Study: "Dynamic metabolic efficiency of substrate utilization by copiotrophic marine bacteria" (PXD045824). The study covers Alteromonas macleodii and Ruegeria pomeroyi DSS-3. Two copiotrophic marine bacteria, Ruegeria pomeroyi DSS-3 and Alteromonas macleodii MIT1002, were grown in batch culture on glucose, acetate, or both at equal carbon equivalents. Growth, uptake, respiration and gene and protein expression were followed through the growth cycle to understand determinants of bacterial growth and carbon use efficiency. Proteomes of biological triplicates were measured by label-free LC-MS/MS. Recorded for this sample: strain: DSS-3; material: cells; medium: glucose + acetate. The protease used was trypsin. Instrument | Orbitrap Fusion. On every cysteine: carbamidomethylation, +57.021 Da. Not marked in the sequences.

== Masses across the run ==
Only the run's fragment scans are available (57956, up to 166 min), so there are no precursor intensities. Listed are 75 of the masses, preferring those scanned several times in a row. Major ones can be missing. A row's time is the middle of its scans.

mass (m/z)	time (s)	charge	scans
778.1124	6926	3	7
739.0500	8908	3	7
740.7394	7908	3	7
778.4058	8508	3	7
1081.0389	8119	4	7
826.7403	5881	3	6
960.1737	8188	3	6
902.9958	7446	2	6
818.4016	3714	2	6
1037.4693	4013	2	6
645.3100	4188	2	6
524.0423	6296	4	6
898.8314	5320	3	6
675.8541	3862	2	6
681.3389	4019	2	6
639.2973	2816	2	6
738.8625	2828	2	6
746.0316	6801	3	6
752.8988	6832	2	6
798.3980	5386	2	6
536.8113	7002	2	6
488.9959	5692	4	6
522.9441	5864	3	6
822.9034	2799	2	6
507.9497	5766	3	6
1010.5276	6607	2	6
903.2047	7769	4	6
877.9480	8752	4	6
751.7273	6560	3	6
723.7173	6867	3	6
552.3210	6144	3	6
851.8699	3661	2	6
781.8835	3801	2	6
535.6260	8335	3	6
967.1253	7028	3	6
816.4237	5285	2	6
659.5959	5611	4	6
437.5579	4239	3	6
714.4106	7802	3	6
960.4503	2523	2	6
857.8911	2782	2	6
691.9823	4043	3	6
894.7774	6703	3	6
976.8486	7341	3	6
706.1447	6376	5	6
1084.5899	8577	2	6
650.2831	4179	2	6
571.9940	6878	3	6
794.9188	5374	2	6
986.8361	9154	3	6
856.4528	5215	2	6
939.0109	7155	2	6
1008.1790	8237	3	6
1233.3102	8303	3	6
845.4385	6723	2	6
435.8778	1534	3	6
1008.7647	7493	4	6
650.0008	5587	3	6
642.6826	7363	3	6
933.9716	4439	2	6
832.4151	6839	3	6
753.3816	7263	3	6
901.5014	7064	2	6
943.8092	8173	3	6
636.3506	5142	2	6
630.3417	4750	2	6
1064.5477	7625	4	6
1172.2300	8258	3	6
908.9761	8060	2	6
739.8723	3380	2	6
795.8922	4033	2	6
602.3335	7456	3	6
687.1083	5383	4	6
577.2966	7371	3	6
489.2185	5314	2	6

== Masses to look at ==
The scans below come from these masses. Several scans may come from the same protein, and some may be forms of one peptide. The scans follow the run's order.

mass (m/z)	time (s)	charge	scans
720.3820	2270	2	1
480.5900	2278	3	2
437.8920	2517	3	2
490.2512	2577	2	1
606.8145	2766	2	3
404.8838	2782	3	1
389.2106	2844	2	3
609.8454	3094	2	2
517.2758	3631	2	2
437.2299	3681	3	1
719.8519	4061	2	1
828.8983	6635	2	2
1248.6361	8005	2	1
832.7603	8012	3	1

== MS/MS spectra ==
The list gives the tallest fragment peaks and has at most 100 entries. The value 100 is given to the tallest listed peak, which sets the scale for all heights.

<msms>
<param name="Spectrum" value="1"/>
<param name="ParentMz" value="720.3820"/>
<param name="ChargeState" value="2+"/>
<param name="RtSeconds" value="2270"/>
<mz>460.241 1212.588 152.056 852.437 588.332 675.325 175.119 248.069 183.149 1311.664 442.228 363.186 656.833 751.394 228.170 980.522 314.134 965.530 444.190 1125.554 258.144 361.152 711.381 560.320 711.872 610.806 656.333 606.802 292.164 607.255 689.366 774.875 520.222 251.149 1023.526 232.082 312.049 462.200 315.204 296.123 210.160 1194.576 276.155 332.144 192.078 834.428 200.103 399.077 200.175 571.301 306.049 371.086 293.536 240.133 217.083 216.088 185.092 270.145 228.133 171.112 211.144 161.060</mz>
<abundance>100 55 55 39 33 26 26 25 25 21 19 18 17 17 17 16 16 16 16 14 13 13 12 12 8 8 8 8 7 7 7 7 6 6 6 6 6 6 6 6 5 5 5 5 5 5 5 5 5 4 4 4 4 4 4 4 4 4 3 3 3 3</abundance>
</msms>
Ranked matches:
1. KVSCLTYKPSEK (99%)
Peaks accounted for: 185.092: internal-PS, 200.175: a2+, 210.160: b2-H2O+, 211.144: b2-NH3+, 217.083: internal-SE, 228.170: b2+, 248.069: internal-SC, 258.144: y2-H2O+, 276.155: y2+, 292.164: internal-YK, 296.123: internal-PSE-H2O, 314.134: internal-PSE, 315.204: b3+, 361.152: internal-SCL, 363.186: y3+, 442.228: y4-H2O+, 460.241: y4+, 462.200: internal-SCLT, 588.332: y5+, 606.802: y10++, 656.333: y11++, 689.366: b6+, 711.381: p-H2O++, 711.872: p-NH3++, 751.394: y6+, 834.428: b7-H2O+, 852.437: b7+, 965.530: y8+, 980.522: b8+, 1125.554: y9+, 1194.576: y10-H2O+, 1212.588: y10+, 1311.664: y11+

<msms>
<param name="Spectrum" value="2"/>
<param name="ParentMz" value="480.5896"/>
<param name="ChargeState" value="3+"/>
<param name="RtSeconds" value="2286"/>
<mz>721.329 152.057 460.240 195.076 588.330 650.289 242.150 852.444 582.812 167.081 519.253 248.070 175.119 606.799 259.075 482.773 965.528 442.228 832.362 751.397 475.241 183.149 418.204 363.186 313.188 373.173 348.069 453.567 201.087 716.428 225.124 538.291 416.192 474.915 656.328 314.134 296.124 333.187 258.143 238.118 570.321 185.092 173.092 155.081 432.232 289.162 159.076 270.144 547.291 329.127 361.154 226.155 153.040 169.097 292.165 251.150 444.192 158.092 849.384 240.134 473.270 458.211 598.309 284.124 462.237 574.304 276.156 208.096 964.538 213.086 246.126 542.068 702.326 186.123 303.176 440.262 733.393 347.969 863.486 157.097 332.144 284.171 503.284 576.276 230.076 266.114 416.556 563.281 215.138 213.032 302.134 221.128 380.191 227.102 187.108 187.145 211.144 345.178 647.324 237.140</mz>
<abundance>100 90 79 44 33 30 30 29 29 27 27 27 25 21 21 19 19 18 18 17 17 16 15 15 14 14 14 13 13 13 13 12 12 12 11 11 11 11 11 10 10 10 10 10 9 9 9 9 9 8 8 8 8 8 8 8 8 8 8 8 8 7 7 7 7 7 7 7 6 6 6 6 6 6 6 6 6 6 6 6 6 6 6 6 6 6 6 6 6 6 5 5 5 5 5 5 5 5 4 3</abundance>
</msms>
The same neutral mass as scan 1, in a different charge state and at about the same time. Recurring here: that scan's y2+, y3+, y4+, y5+, y6+, y8+, y10++ and y11++.
Ranked matches:
1. KVSCLTYKPSEK (99%)
Peaks accounted for: 173.092: y3-H2O++, 211.144: b2-NH3+, 238.118: b4++, 258.143: y2-H2O+, 276.156: y2+, 296.124: internal-PSE-H2O, 313.188: internal-KPS, 314.134: internal-PSE, 345.178: y3-H2O+, 361.154: internal-SCL, 363.186: y3+, 418.204: b7-NH3++, 442.228: y4-H2O+, 458.211: b4-NH3+, 460.240: y4+, 474.915: p-NH3+++, 475.241: b4+, 563.281: y9++, 570.321: y5-H2O+, 574.304: b10-NH3++, 582.812: b10++, 588.330: y5+, 606.799: y10++, 647.324: b11++, 656.328: y11++, 733.393: y6-H2O+, 751.397: y6+, 852.444: b7+, 965.528: y8+

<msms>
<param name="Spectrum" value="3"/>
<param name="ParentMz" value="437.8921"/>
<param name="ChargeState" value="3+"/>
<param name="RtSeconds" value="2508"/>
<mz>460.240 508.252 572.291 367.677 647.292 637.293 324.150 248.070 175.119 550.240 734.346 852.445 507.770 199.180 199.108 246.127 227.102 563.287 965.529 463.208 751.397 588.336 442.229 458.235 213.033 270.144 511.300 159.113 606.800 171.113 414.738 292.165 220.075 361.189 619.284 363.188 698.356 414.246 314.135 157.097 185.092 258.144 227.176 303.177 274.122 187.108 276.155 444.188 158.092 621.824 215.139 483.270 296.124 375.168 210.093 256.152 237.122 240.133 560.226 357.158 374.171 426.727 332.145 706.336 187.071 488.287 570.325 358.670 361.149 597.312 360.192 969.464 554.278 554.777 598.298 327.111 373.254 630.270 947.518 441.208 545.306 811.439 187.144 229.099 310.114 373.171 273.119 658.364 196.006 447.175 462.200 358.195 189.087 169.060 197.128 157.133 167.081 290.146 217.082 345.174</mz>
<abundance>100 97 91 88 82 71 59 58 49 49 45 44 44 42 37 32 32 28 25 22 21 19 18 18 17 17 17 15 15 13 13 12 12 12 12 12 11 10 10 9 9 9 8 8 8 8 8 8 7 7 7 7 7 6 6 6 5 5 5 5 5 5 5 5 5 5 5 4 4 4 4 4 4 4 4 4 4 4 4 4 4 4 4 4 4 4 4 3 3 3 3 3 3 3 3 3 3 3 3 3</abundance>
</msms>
Relative to scan 2, this peptide measures about 128.09 Da lighter. Recurring here: that scan's y2+, y3+, y4+, y5+, y6+, y8+, y9++ and y10++.
Ranked matches:
1. VSCLTYKPSEK (99%)
Peaks accounted for: 159.113: a2+, 187.108: b2+, 258.144: y2-H2O+, 276.155: y2+, 296.124: internal-PSE-H2O, 314.135: internal-PSE, 345.174: y3-H2O+, 357.158: internal-CLT-H2O, 363.188: y3+, 375.168: internal-CLT, 426.727: y7++, 442.229: y4-H2O+, 460.240: y4+, 462.200: internal-SCLT, 483.270: y8++, 554.278: y9-H2O++, 554.777: y9-H2O++ isotope, 563.287: y9++, 570.325: y5-H2O+, 588.336: y5+, 606.800: y10++, 751.397: y6+, 947.518: y8-H2O+, 965.529: y8+
Likely interfering peptide: LLPSCAGR, charge 2, m/z 437.23; its peaks: 175.119: y1+, 227.176: b2+, 303.177: y3+, 463.208: y4+, 550.240: y5+, 647.292: y6+

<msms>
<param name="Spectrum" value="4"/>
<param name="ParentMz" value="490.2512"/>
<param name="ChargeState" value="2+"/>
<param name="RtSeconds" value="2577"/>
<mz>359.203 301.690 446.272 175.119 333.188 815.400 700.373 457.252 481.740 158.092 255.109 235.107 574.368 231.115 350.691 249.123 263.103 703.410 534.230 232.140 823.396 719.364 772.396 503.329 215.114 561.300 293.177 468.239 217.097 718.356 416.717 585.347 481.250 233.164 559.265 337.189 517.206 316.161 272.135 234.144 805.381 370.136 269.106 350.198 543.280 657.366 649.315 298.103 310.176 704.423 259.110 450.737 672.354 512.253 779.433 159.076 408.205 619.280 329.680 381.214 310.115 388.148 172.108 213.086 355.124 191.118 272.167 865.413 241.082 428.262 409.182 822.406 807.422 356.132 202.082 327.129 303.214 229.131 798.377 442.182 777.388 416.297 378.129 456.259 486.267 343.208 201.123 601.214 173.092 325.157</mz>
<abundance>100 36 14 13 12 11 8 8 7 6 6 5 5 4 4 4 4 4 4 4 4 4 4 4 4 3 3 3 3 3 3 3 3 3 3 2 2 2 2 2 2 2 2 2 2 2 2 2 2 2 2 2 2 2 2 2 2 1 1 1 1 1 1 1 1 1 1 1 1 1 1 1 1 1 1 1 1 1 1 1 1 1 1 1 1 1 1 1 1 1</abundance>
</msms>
Ranked matches:
1. FDDRITGR (99%)
Peaks accounted for: 158.092: y1-NH3+, 159.076: internal-TG, 175.119: y1+, 215.114: y2-NH3+, 232.140: y2+, 235.107: a2+, 263.103: b2+, 272.135: internal-DR, 293.177: y5-NH3++, 301.690: y5++, 316.161: y3-NH3+, 333.188: y3+, 350.198: y6-H2O++, 350.691: y6-NH3++, 359.203: y6++, 378.129: b3+, 408.205: y7-NH3++, 416.717: y7++, 428.262: y4-H2O+, 446.272: y4+, 481.250: p-H2O++, 481.740: p-NH3++, 486.267: internal-DRIT, 517.206: b4-NH3+, 534.230: b4+, 585.347: y5-NH3+, 700.373: y6-NH3+, 777.388: a7+, 805.381: b7+, 815.400: y7-NH3+

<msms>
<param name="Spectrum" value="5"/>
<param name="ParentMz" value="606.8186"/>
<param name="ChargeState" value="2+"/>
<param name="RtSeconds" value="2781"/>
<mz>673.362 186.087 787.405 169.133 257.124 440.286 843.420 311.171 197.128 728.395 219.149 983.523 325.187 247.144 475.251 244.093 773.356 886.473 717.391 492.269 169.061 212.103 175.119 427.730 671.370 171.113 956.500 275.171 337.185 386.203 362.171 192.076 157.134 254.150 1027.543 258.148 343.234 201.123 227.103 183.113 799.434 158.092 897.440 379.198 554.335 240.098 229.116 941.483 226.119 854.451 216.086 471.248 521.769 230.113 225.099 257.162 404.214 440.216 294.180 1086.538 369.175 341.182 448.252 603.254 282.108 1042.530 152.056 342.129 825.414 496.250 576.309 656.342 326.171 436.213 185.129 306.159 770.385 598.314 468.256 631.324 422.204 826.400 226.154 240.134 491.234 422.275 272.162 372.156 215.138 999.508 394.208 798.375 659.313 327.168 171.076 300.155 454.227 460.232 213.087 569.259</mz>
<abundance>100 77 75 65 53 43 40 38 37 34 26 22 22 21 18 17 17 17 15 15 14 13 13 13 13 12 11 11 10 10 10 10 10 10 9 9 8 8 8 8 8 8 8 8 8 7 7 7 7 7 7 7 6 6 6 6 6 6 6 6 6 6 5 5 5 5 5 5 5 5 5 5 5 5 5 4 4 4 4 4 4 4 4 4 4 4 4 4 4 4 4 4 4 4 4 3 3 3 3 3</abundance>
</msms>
Ranked matches:
1. ANALDGPVAEQK (90%)
Peaks accounted for: 158.092: a2+, 169.061: b2-NH3+, 186.087: b2+, 240.098: b3-NH3+, 254.150: internal-GPV, 257.124: b3+, 257.162: y2-H2O+, 258.148: y2-NH3+, 275.171: y2+, 300.155: internal-ALD, 325.187: internal-GPVA, 369.175: internal-DGPV, 386.203: y3-H2O+, 404.214: y3+, 475.251: y4+, 671.370: y6+, 728.395: y7+, 825.414: y8-H2O+, 826.400: y8-NH3+, 843.420: y8+, 956.500: y9+, 1027.543: y10+

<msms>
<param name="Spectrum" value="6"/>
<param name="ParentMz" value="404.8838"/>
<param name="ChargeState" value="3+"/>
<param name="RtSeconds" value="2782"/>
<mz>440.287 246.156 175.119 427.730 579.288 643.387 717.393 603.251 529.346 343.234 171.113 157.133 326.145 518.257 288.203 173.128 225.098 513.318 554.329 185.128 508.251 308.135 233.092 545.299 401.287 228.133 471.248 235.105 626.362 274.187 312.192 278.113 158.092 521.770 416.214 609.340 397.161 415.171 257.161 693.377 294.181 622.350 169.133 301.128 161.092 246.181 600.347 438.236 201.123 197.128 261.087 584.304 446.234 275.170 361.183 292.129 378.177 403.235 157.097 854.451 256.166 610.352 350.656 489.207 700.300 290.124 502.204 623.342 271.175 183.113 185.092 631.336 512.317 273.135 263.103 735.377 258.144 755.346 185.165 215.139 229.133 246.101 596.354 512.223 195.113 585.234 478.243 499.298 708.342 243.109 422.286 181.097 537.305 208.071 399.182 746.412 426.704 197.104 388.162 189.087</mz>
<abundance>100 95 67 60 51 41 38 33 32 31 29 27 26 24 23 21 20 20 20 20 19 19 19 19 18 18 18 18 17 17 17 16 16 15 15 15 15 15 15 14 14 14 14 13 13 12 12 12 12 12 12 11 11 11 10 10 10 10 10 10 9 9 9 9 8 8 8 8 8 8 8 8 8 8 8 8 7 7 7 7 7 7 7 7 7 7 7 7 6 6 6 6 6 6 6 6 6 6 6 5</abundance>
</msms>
Ranked matches:
1. GLTSHYNPPVK (99%)
Peaks accounted for: 171.113: b2+, 246.181: y2+, 294.181: internal-PPV, 308.135: internal-TSH-H2O, 326.145: internal-TSH, 343.234: y3+, 378.177: b7-H2O++, 388.162: internal-SHY, 415.171: internal-HYN, 426.704: b8-H2O++, 427.730: y7++, 440.287: y4+, 471.248: y8++, 478.243: b5-H2O+, 489.207: internal-TSHY, 502.204: internal-SHYN, 512.223: internal-HYNP, 521.770: y9++, 537.305: y5-NH3+, 554.329: y5+, 717.393: y6+, 755.346: b7-H2O+, 854.451: y7+

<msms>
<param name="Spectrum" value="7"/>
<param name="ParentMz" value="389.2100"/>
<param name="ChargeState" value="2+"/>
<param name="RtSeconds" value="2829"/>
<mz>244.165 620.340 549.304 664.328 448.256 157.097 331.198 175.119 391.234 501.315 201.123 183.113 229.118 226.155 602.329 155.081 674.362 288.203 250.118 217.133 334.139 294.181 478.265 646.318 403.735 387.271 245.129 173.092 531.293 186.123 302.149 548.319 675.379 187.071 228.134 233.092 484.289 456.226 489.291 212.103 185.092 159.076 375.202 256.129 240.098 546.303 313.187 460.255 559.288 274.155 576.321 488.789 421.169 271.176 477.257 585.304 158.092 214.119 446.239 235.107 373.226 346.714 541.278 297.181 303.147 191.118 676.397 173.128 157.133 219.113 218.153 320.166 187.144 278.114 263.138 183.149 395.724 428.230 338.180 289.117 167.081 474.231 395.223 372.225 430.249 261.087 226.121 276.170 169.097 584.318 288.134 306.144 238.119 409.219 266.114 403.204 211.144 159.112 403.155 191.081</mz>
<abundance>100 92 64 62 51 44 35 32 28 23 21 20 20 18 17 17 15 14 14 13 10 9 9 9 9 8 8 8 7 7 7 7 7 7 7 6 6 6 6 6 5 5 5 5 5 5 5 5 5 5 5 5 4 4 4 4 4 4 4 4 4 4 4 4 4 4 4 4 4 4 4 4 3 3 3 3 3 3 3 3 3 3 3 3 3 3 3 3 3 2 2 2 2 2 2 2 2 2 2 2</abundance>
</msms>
Ranked matches:
1. IDAFSPK (99%)
Peaks accounted for: 201.123: a2+, 226.155: y2-H2O+, 229.118: b2+, 244.165: y2+, 288.134: internal-AFS-H2O, 306.144: internal-AFS, 313.187: y3-H2O+, 331.198: y3+, 334.139: internal-DAF, 421.169: internal-DAFS, 460.255: y4-H2O+, 478.265: y4+, 531.293: y5-H2O+, 549.304: y5+, 646.318: y6-H2O+, 664.328: y6+

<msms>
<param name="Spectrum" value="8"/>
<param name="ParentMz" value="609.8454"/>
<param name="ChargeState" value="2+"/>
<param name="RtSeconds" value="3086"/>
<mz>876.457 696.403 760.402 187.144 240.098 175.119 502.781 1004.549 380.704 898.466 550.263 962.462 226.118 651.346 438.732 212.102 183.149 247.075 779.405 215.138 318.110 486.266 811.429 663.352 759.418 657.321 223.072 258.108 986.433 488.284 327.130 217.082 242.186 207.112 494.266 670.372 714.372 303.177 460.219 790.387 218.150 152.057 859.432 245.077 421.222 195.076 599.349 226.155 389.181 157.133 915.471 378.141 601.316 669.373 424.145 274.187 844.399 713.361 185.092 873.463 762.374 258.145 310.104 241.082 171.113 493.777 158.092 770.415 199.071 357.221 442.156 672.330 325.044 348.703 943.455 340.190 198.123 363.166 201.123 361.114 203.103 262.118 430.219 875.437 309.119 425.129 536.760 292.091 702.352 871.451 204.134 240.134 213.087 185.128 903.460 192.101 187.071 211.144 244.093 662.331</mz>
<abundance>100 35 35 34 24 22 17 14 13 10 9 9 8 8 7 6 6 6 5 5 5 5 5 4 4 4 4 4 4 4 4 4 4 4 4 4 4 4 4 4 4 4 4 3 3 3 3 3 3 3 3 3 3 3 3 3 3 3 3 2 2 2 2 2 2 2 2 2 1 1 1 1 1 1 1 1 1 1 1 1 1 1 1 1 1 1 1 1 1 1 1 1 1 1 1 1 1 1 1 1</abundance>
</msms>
Ranked matches:
1. TIKPQYALER (99%)
Peaks accounted for: 157.133: internal-AL-CO, 158.092: y1-NH3+, 175.119: y1+, 185.128: internal-AL, 187.144: a2+, 198.123: internal-PQ-CO, 215.138: b2+, 226.118: internal-PQ, 226.155: internal-KP, 242.186: internal-IK, 363.166: internal-QYA, 389.181: internal-PQY, 430.219: y7-NH3++, 438.732: y7++, 460.219: internal-PQYA, 488.284: y4+, 493.777: y8-H2O++, 494.266: y8-NH3++, 502.781: y8++, 651.346: y5+, 762.374: y6-NH3+, 779.405: y6+, 859.432: y7-NH3+, 876.457: y7+, 1004.549: y8+

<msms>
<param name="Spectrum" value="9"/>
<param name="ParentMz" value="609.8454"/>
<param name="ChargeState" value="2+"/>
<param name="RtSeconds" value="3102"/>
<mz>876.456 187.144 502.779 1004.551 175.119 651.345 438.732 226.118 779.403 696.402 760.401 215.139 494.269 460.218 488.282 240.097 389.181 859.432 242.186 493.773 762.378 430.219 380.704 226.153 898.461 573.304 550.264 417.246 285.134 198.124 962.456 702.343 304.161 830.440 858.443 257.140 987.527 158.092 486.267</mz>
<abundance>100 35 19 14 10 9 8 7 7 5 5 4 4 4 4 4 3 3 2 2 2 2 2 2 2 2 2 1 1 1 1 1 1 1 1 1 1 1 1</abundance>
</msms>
The same precursor as scan 8 and at about the same time. Recurring here: scan 8's y1+, y4+, y5+, y6+, y7+, y7++, y8+ and y8++.
Ranked matches:
1. TIKPQYALER (99%)
Peaks accounted for: 158.092: y1-NH3+, 175.119: y1+, 187.144: a2+, 198.124: internal-PQ-CO, 215.139: b2+, 226.118: internal-PQ, 226.153: internal-KP, 242.186: internal-IK, 304.161: y2+, 389.181: internal-PQY, 417.246: y3+, 430.219: y7-NH3++, 438.732: y7++, 460.218: internal-PQYA, 488.282: y4+, 493.773: y8-H2O++, 494.269: y8-NH3++, 502.779: y8++, 573.304: internal-PQYAL, 651.345: y5+, 702.343: internal-PQYALE, 762.378: y6-NH3+, 779.403: y6+, 858.443: y7-H2O+, 859.432: y7-NH3+, 876.456: y7+, 987.527: y8-NH3+, 1004.551: y8+

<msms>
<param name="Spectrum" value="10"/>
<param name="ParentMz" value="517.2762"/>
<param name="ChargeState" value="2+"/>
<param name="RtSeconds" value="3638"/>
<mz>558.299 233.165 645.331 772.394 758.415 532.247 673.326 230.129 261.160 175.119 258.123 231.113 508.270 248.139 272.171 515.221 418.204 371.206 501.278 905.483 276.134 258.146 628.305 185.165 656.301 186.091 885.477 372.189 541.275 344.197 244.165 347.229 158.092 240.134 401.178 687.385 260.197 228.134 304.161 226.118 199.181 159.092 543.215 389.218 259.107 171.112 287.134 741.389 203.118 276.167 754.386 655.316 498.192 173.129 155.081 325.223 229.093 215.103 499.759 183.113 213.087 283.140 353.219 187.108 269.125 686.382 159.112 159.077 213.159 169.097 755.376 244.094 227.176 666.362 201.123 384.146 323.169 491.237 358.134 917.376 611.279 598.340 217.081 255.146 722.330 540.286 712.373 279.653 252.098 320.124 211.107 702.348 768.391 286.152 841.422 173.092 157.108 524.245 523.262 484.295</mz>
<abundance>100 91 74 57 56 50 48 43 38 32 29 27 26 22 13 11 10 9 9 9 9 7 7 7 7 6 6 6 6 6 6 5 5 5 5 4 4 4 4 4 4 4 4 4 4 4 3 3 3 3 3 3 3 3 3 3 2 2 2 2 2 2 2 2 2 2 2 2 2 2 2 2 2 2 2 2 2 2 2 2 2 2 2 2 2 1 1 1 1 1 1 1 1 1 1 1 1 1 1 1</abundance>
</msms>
Ranked matches:
1. QFILNNER (99%)
Peaks accounted for: 157.108: y1-H2O+, 158.092: y1-NH3+, 175.119: y1+, 248.139: a2+, 258.123: b2-H2O+, 259.107: b2-NH3+, 276.134: b2+, 286.152: y2-H2O+, 287.134: y2-NH3+, 304.161: y2+, 323.169: y5++, 358.134: internal-NNE, 371.206: b3-H2O+, 372.189: b3-NH3+, 389.218: b3+, 401.178: y3-NH3+, 418.204: y3+, 484.295: b4-H2O+, 508.270: p-H2O++, 515.221: y4-NH3+, 532.247: y4+, 598.340: b5-H2O+, 628.305: y5-NH3+, 645.331: y5+, 712.373: b6-H2O+, 741.389: y6-NH3+, 758.415: y6+, 841.422: b7-H2O+, 905.483: y7+

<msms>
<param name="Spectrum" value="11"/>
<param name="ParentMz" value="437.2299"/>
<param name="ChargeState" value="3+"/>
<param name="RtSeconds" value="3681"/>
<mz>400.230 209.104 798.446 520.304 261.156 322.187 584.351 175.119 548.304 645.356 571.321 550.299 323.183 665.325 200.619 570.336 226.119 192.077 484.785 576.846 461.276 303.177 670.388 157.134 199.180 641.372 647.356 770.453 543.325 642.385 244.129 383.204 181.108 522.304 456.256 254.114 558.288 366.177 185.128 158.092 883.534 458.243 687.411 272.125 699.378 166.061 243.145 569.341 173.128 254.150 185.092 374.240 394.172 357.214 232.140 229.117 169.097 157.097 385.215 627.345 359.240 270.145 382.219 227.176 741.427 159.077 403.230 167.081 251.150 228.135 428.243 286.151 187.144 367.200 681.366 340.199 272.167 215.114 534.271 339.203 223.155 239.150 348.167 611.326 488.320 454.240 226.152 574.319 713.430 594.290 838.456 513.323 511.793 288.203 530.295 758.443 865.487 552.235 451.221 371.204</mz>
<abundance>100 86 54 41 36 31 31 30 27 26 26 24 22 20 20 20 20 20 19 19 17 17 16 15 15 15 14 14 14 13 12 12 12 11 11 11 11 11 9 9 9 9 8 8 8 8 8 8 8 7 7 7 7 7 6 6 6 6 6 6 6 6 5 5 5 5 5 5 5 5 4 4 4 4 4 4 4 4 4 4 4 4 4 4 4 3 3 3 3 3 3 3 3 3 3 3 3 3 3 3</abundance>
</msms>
Ranked matches:
1. AHIDIDPSSINK (99%)
Peaks accounted for: 181.108: a2+, 209.104: b2+, 243.145: y2-H2O+, 244.129: y2-NH3+, 254.114: internal-PSS-H2O, 261.156: y2+, 272.125: internal-PSS, 322.187: b3+, 323.183: y6++, 357.214: y3-NH3+, 366.177: internal-HID, 374.240: y3+, 461.276: y4+, 522.304: a5+, 530.295: y5-H2O+, 548.304: y5+, 550.299: b5+, 627.345: y6-H2O+, 645.356: y6+, 665.325: b6+
Likely interfering peptide: VRDSIVAGIPAGR, charge 3, m/z 437.59; its peaks: 175.119: y1+, 232.140: y2+, 303.177: y3+, 371.204: b3+, 400.230: y4+, 570.336: y6+, 571.321: b5+, 641.372: y7+, 670.388: b6+, 741.427: b7+, 798.446: b8+

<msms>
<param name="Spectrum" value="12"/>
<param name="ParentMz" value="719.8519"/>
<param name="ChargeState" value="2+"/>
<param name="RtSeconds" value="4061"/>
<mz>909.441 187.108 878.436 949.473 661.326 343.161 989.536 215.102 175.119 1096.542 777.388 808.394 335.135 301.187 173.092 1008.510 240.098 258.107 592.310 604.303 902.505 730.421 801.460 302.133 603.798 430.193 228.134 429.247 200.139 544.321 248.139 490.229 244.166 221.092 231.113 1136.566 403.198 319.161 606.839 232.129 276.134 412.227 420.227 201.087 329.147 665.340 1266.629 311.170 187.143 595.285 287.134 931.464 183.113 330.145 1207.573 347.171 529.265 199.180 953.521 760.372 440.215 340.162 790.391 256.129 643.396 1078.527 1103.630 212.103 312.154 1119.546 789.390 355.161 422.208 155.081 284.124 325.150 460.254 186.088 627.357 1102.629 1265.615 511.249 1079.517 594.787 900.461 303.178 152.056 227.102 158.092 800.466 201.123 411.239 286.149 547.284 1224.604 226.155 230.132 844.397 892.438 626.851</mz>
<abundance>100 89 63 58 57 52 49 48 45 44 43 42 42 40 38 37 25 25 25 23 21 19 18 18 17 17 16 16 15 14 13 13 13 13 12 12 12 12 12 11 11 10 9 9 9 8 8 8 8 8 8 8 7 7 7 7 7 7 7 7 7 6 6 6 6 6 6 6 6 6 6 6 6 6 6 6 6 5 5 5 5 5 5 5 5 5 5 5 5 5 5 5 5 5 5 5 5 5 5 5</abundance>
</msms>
Ranked matches:
1. DVQFATGQYQGPK (99%)
Peaks accounted for: 187.108: a2+, 215.102: b2+, 226.155: y2-H2O+, 244.166: y2+, 287.134: internal-TGQ, 301.187: y3+, 325.150: b3-H2O+, 343.161: b3+, 347.171: internal-QFA, 429.247: y4+, 490.229: b4+, 592.310: y5+, 603.798: y11-H2O++, 604.303: y11-H2O++ isotope, 777.388: y7+, 878.436: y8+, 931.464: y9-H2O+, 949.473: y9+, 1078.527: y10-H2O+, 1079.517: y10-NH3+, 1096.542: y10+, 1207.573: y11-NH3+, 1224.604: y11+

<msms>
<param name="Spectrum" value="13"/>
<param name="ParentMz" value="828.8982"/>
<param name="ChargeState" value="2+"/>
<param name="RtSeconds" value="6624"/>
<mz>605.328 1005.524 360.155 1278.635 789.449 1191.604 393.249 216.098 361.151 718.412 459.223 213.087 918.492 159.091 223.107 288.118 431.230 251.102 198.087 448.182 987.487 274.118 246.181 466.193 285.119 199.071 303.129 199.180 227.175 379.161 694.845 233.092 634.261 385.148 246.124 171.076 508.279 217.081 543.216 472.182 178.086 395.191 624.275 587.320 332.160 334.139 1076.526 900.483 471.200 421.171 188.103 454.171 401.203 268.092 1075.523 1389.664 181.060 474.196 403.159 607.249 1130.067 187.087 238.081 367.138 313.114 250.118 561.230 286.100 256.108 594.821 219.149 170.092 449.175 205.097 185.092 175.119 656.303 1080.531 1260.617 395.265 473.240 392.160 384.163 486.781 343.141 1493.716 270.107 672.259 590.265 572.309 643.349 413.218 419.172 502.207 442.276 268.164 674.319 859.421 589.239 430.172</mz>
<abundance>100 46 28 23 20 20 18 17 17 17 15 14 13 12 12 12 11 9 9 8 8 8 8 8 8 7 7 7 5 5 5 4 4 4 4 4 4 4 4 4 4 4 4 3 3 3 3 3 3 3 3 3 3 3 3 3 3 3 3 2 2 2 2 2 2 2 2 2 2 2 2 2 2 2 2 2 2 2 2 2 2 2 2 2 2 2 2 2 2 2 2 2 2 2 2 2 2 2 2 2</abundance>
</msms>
Ranked matches:
1. YSQSWSEALPDFVK (99%)
Peaks accounted for: 159.091: W immonium, 185.092: internal-PD-CO, 188.103: internal-SQ-CO, 198.087: internal-SQ-H2O, 199.071: internal-SE-H2O, 213.087: internal-PD, 216.098: internal-SQ, 217.081: internal-SE, 223.107: a2+, 233.092: b2-H2O+, 246.124: internal-SW-CO, 246.181: y2+, 251.102: b2+, 256.108: internal-SW-H2O, 270.107: internal-SEA-H2O, 274.118: internal-SW, 285.119: internal-SQS-H2O, 288.118: internal-SEA, 303.129: internal-SQS, 360.155: internal-PDF, 361.151: b3-H2O+, 379.161: b3+, 385.148: internal-WSE-H2O, 393.249: y3+, 401.203: internal-SEAL, 403.159: internal-WSE, 448.182: b4-H2O+, 459.223: internal-PDFV, 466.193: b4+, 473.240: internal-LPDF, 474.196: internal-WSEA, 508.279: y4+, 587.320: y5-H2O+, 605.328: y5+, 634.261: b5-H2O+, 694.845: y12-H2O++, 718.412: y6+, 789.449: y7+, 900.483: y8-H2O+, 918.492: y8+, 1005.524: y9+, 1191.604: y10+, 1260.617: y11-H2O+, 1278.635: y11+, 1389.664: y12-NH3+, 1493.716: y13+

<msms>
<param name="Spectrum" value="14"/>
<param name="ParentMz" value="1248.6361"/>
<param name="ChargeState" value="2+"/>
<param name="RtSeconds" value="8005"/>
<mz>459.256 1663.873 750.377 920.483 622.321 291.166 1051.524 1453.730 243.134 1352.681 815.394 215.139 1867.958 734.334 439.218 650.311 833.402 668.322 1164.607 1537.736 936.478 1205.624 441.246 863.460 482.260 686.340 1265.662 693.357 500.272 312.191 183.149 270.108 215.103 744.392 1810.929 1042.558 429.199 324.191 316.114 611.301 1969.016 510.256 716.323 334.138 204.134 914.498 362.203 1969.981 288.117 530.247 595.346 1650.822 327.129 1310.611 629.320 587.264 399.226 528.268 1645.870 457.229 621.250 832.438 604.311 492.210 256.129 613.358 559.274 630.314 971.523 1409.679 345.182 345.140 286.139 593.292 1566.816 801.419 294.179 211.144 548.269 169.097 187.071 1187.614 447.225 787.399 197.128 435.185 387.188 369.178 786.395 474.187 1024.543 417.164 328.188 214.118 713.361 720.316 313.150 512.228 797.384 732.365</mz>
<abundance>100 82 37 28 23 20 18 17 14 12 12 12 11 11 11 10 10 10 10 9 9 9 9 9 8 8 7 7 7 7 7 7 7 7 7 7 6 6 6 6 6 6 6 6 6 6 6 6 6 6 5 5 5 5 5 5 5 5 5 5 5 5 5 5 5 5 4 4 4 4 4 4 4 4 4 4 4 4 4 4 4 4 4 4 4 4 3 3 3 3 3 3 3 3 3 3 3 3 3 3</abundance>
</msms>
Ranked matches:
1. ELVDATGFPITSTLMGLGAYPASGK (99%)
Peaks accounted for: 169.097: internal-PA, 183.149: internal-PI-CO, 187.071: internal-DA, 204.134: y2+, 211.144: internal-PI, 215.103: internal-VD, 215.139: a2+, 243.134: b2+, 256.129: internal-PAS, 270.108: internal-DAT-H2O, 286.139: internal-VDA, 288.117: internal-DAT, 291.166: y3+, 294.179: internal-PIT-H2O, 312.191: internal-PIT, 313.150: internal-PASG, 324.191: b3-H2O+, 328.188: internal-LVD, 345.140: internal-DATG, 362.203: y4+, 387.188: internal-VDAT, 399.226: internal-LVDA, 439.218: b4-H2O+, 441.246: y5-H2O+, 457.229: b4+, 459.256: y5+, 500.272: a5+, 510.256: b5-H2O+, 528.268: b5+, 604.311: y6-H2O+, 611.301: b6-H2O+, 613.358: internal-PITSTL, 622.321: y6+, 629.320: b6+, 668.322: b7-H2O+, 686.340: b7+, 693.357: y7+, 732.365: y8-H2O+, 750.377: y8+, 815.394: b8-H2O+, 832.438: y17++, 833.402: b8+, 863.460: y9+, 920.483: y10+, 1051.524: y11+, 1164.607: y12+, 1265.662: y13+, 1352.681: y14+, 1453.730: y15+, 1566.816: y16+, 1645.870: y17-H2O+, 1663.873: y17+, 1810.929: y18+, 1867.958: y19+, 1969.016: y20+

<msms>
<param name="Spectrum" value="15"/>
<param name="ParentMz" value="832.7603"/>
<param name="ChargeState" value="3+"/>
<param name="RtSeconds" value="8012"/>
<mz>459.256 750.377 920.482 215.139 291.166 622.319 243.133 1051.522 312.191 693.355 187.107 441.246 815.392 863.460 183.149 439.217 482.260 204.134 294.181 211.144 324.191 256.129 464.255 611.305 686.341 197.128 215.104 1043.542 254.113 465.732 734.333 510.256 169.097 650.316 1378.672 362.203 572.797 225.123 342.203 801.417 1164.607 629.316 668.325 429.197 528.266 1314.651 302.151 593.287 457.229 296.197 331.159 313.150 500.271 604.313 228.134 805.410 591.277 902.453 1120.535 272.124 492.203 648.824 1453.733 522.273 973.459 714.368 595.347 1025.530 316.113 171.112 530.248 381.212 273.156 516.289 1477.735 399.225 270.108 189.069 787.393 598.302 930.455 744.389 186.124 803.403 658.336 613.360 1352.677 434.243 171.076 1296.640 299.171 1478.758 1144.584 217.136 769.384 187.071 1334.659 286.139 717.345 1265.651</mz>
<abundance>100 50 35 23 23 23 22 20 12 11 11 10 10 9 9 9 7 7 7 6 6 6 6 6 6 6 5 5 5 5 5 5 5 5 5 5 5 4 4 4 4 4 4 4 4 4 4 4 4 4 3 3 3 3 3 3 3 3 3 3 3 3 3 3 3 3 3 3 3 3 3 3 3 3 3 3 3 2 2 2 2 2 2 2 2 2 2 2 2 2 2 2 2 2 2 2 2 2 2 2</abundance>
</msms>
The same neutral mass as scan 14, at another charge and at about the same time. The peaks in common include scan 14's y8+, y9+, y10+, y11+, y12+, y13+, y14+ and y15+.
Ranked matches:
1. ELVDATGFPITSTLMGLGAYPASGK (99%)
Peaks accounted for: 169.097: internal-PA, 171.112: internal-GL, 183.149: internal-PI-CO, 186.124: y2-H2O+, 187.071: internal-DA, 187.107: y2-NH3+, 189.069: internal-MG, 204.134: y2+, 211.144: internal-PI, 215.104: internal-VD, 215.139: a2+, 225.123: b2-H2O+, 228.134: internal-GLG, 243.133: b2+, 256.129: internal-PAS, 273.156: y3-H2O+, 286.139: internal-VDA, 291.166: y3+, 294.181: internal-PIT-H2O, 299.171: internal-GLGA, 302.151: internal-GFP, 312.191: internal-PIT, 313.150: internal-PASG, 324.191: b3-H2O+, 342.203: b3+, 362.203: y4+, 399.225: internal-LVDA, 439.217: b4-H2O+, 441.246: y5-H2O+, 457.229: b4+, 459.256: y5+, 500.271: a5+, 510.256: b5-H2O+, 528.266: b5+, 604.313: y6-H2O+, 611.305: b6-H2O+, 622.319: y6+, 629.316: b6+, 658.336: a7+, 668.325: b7-H2O+, 686.341: b7+, 693.355: y7+, 750.377: y8+, 815.392: b8-H2O+, 863.460: y9+, 920.482: y10+, 930.455: b9+, 1025.530: b10-H2O+, 1043.542: b10+, 1051.522: y11+, 1144.584: b11+, 1164.607: y12+, 1265.651: y13+, 1314.651: b13-H2O+, 1352.677: y14+, 1453.733: y15+

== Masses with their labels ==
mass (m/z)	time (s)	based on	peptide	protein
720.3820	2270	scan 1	KVSCLTYKPSEK	ilvB
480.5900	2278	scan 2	KVSCLTYKPSEK	ilvB
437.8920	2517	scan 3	VSCLTYKPSEK	ilvB
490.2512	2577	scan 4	FDDRITGR	ilvB
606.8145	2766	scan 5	ANALDGPVAEQK	Oxidoreductase, short chain dehydrogenase/reductase family (Q5LQ04)
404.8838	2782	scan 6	GLTSHYNPPVK	ilvB
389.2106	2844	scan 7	IDAFSPK	ilvB
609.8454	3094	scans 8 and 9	TIKPQYALER	ilvB
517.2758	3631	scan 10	QFILNNER	ilvB
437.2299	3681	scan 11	AHIDIDPSSINK	ilvB
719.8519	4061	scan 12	DVQFATGQYQGPK	ilvB
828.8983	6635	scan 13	YSQSWSEALPDFVK	ilvB
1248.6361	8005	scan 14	ELVDATGFPITSTLMGLGAYPASGK	ilvB
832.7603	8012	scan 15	ELVDATGFPITSTLMGLGAYPASGK	ilvB

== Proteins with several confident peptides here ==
- Scans 1, 2, 3, 4, 6, 7, 8, 9, 10, 11, 12, 13, 14 and 15: 11 peptides of Acetolactate synthase (ilvB, Q3V7J4). These scans cover residues 165-188, 228-252, 283-297, 301-312, 359-380, 471-478 and 494-507 of its 583 residues.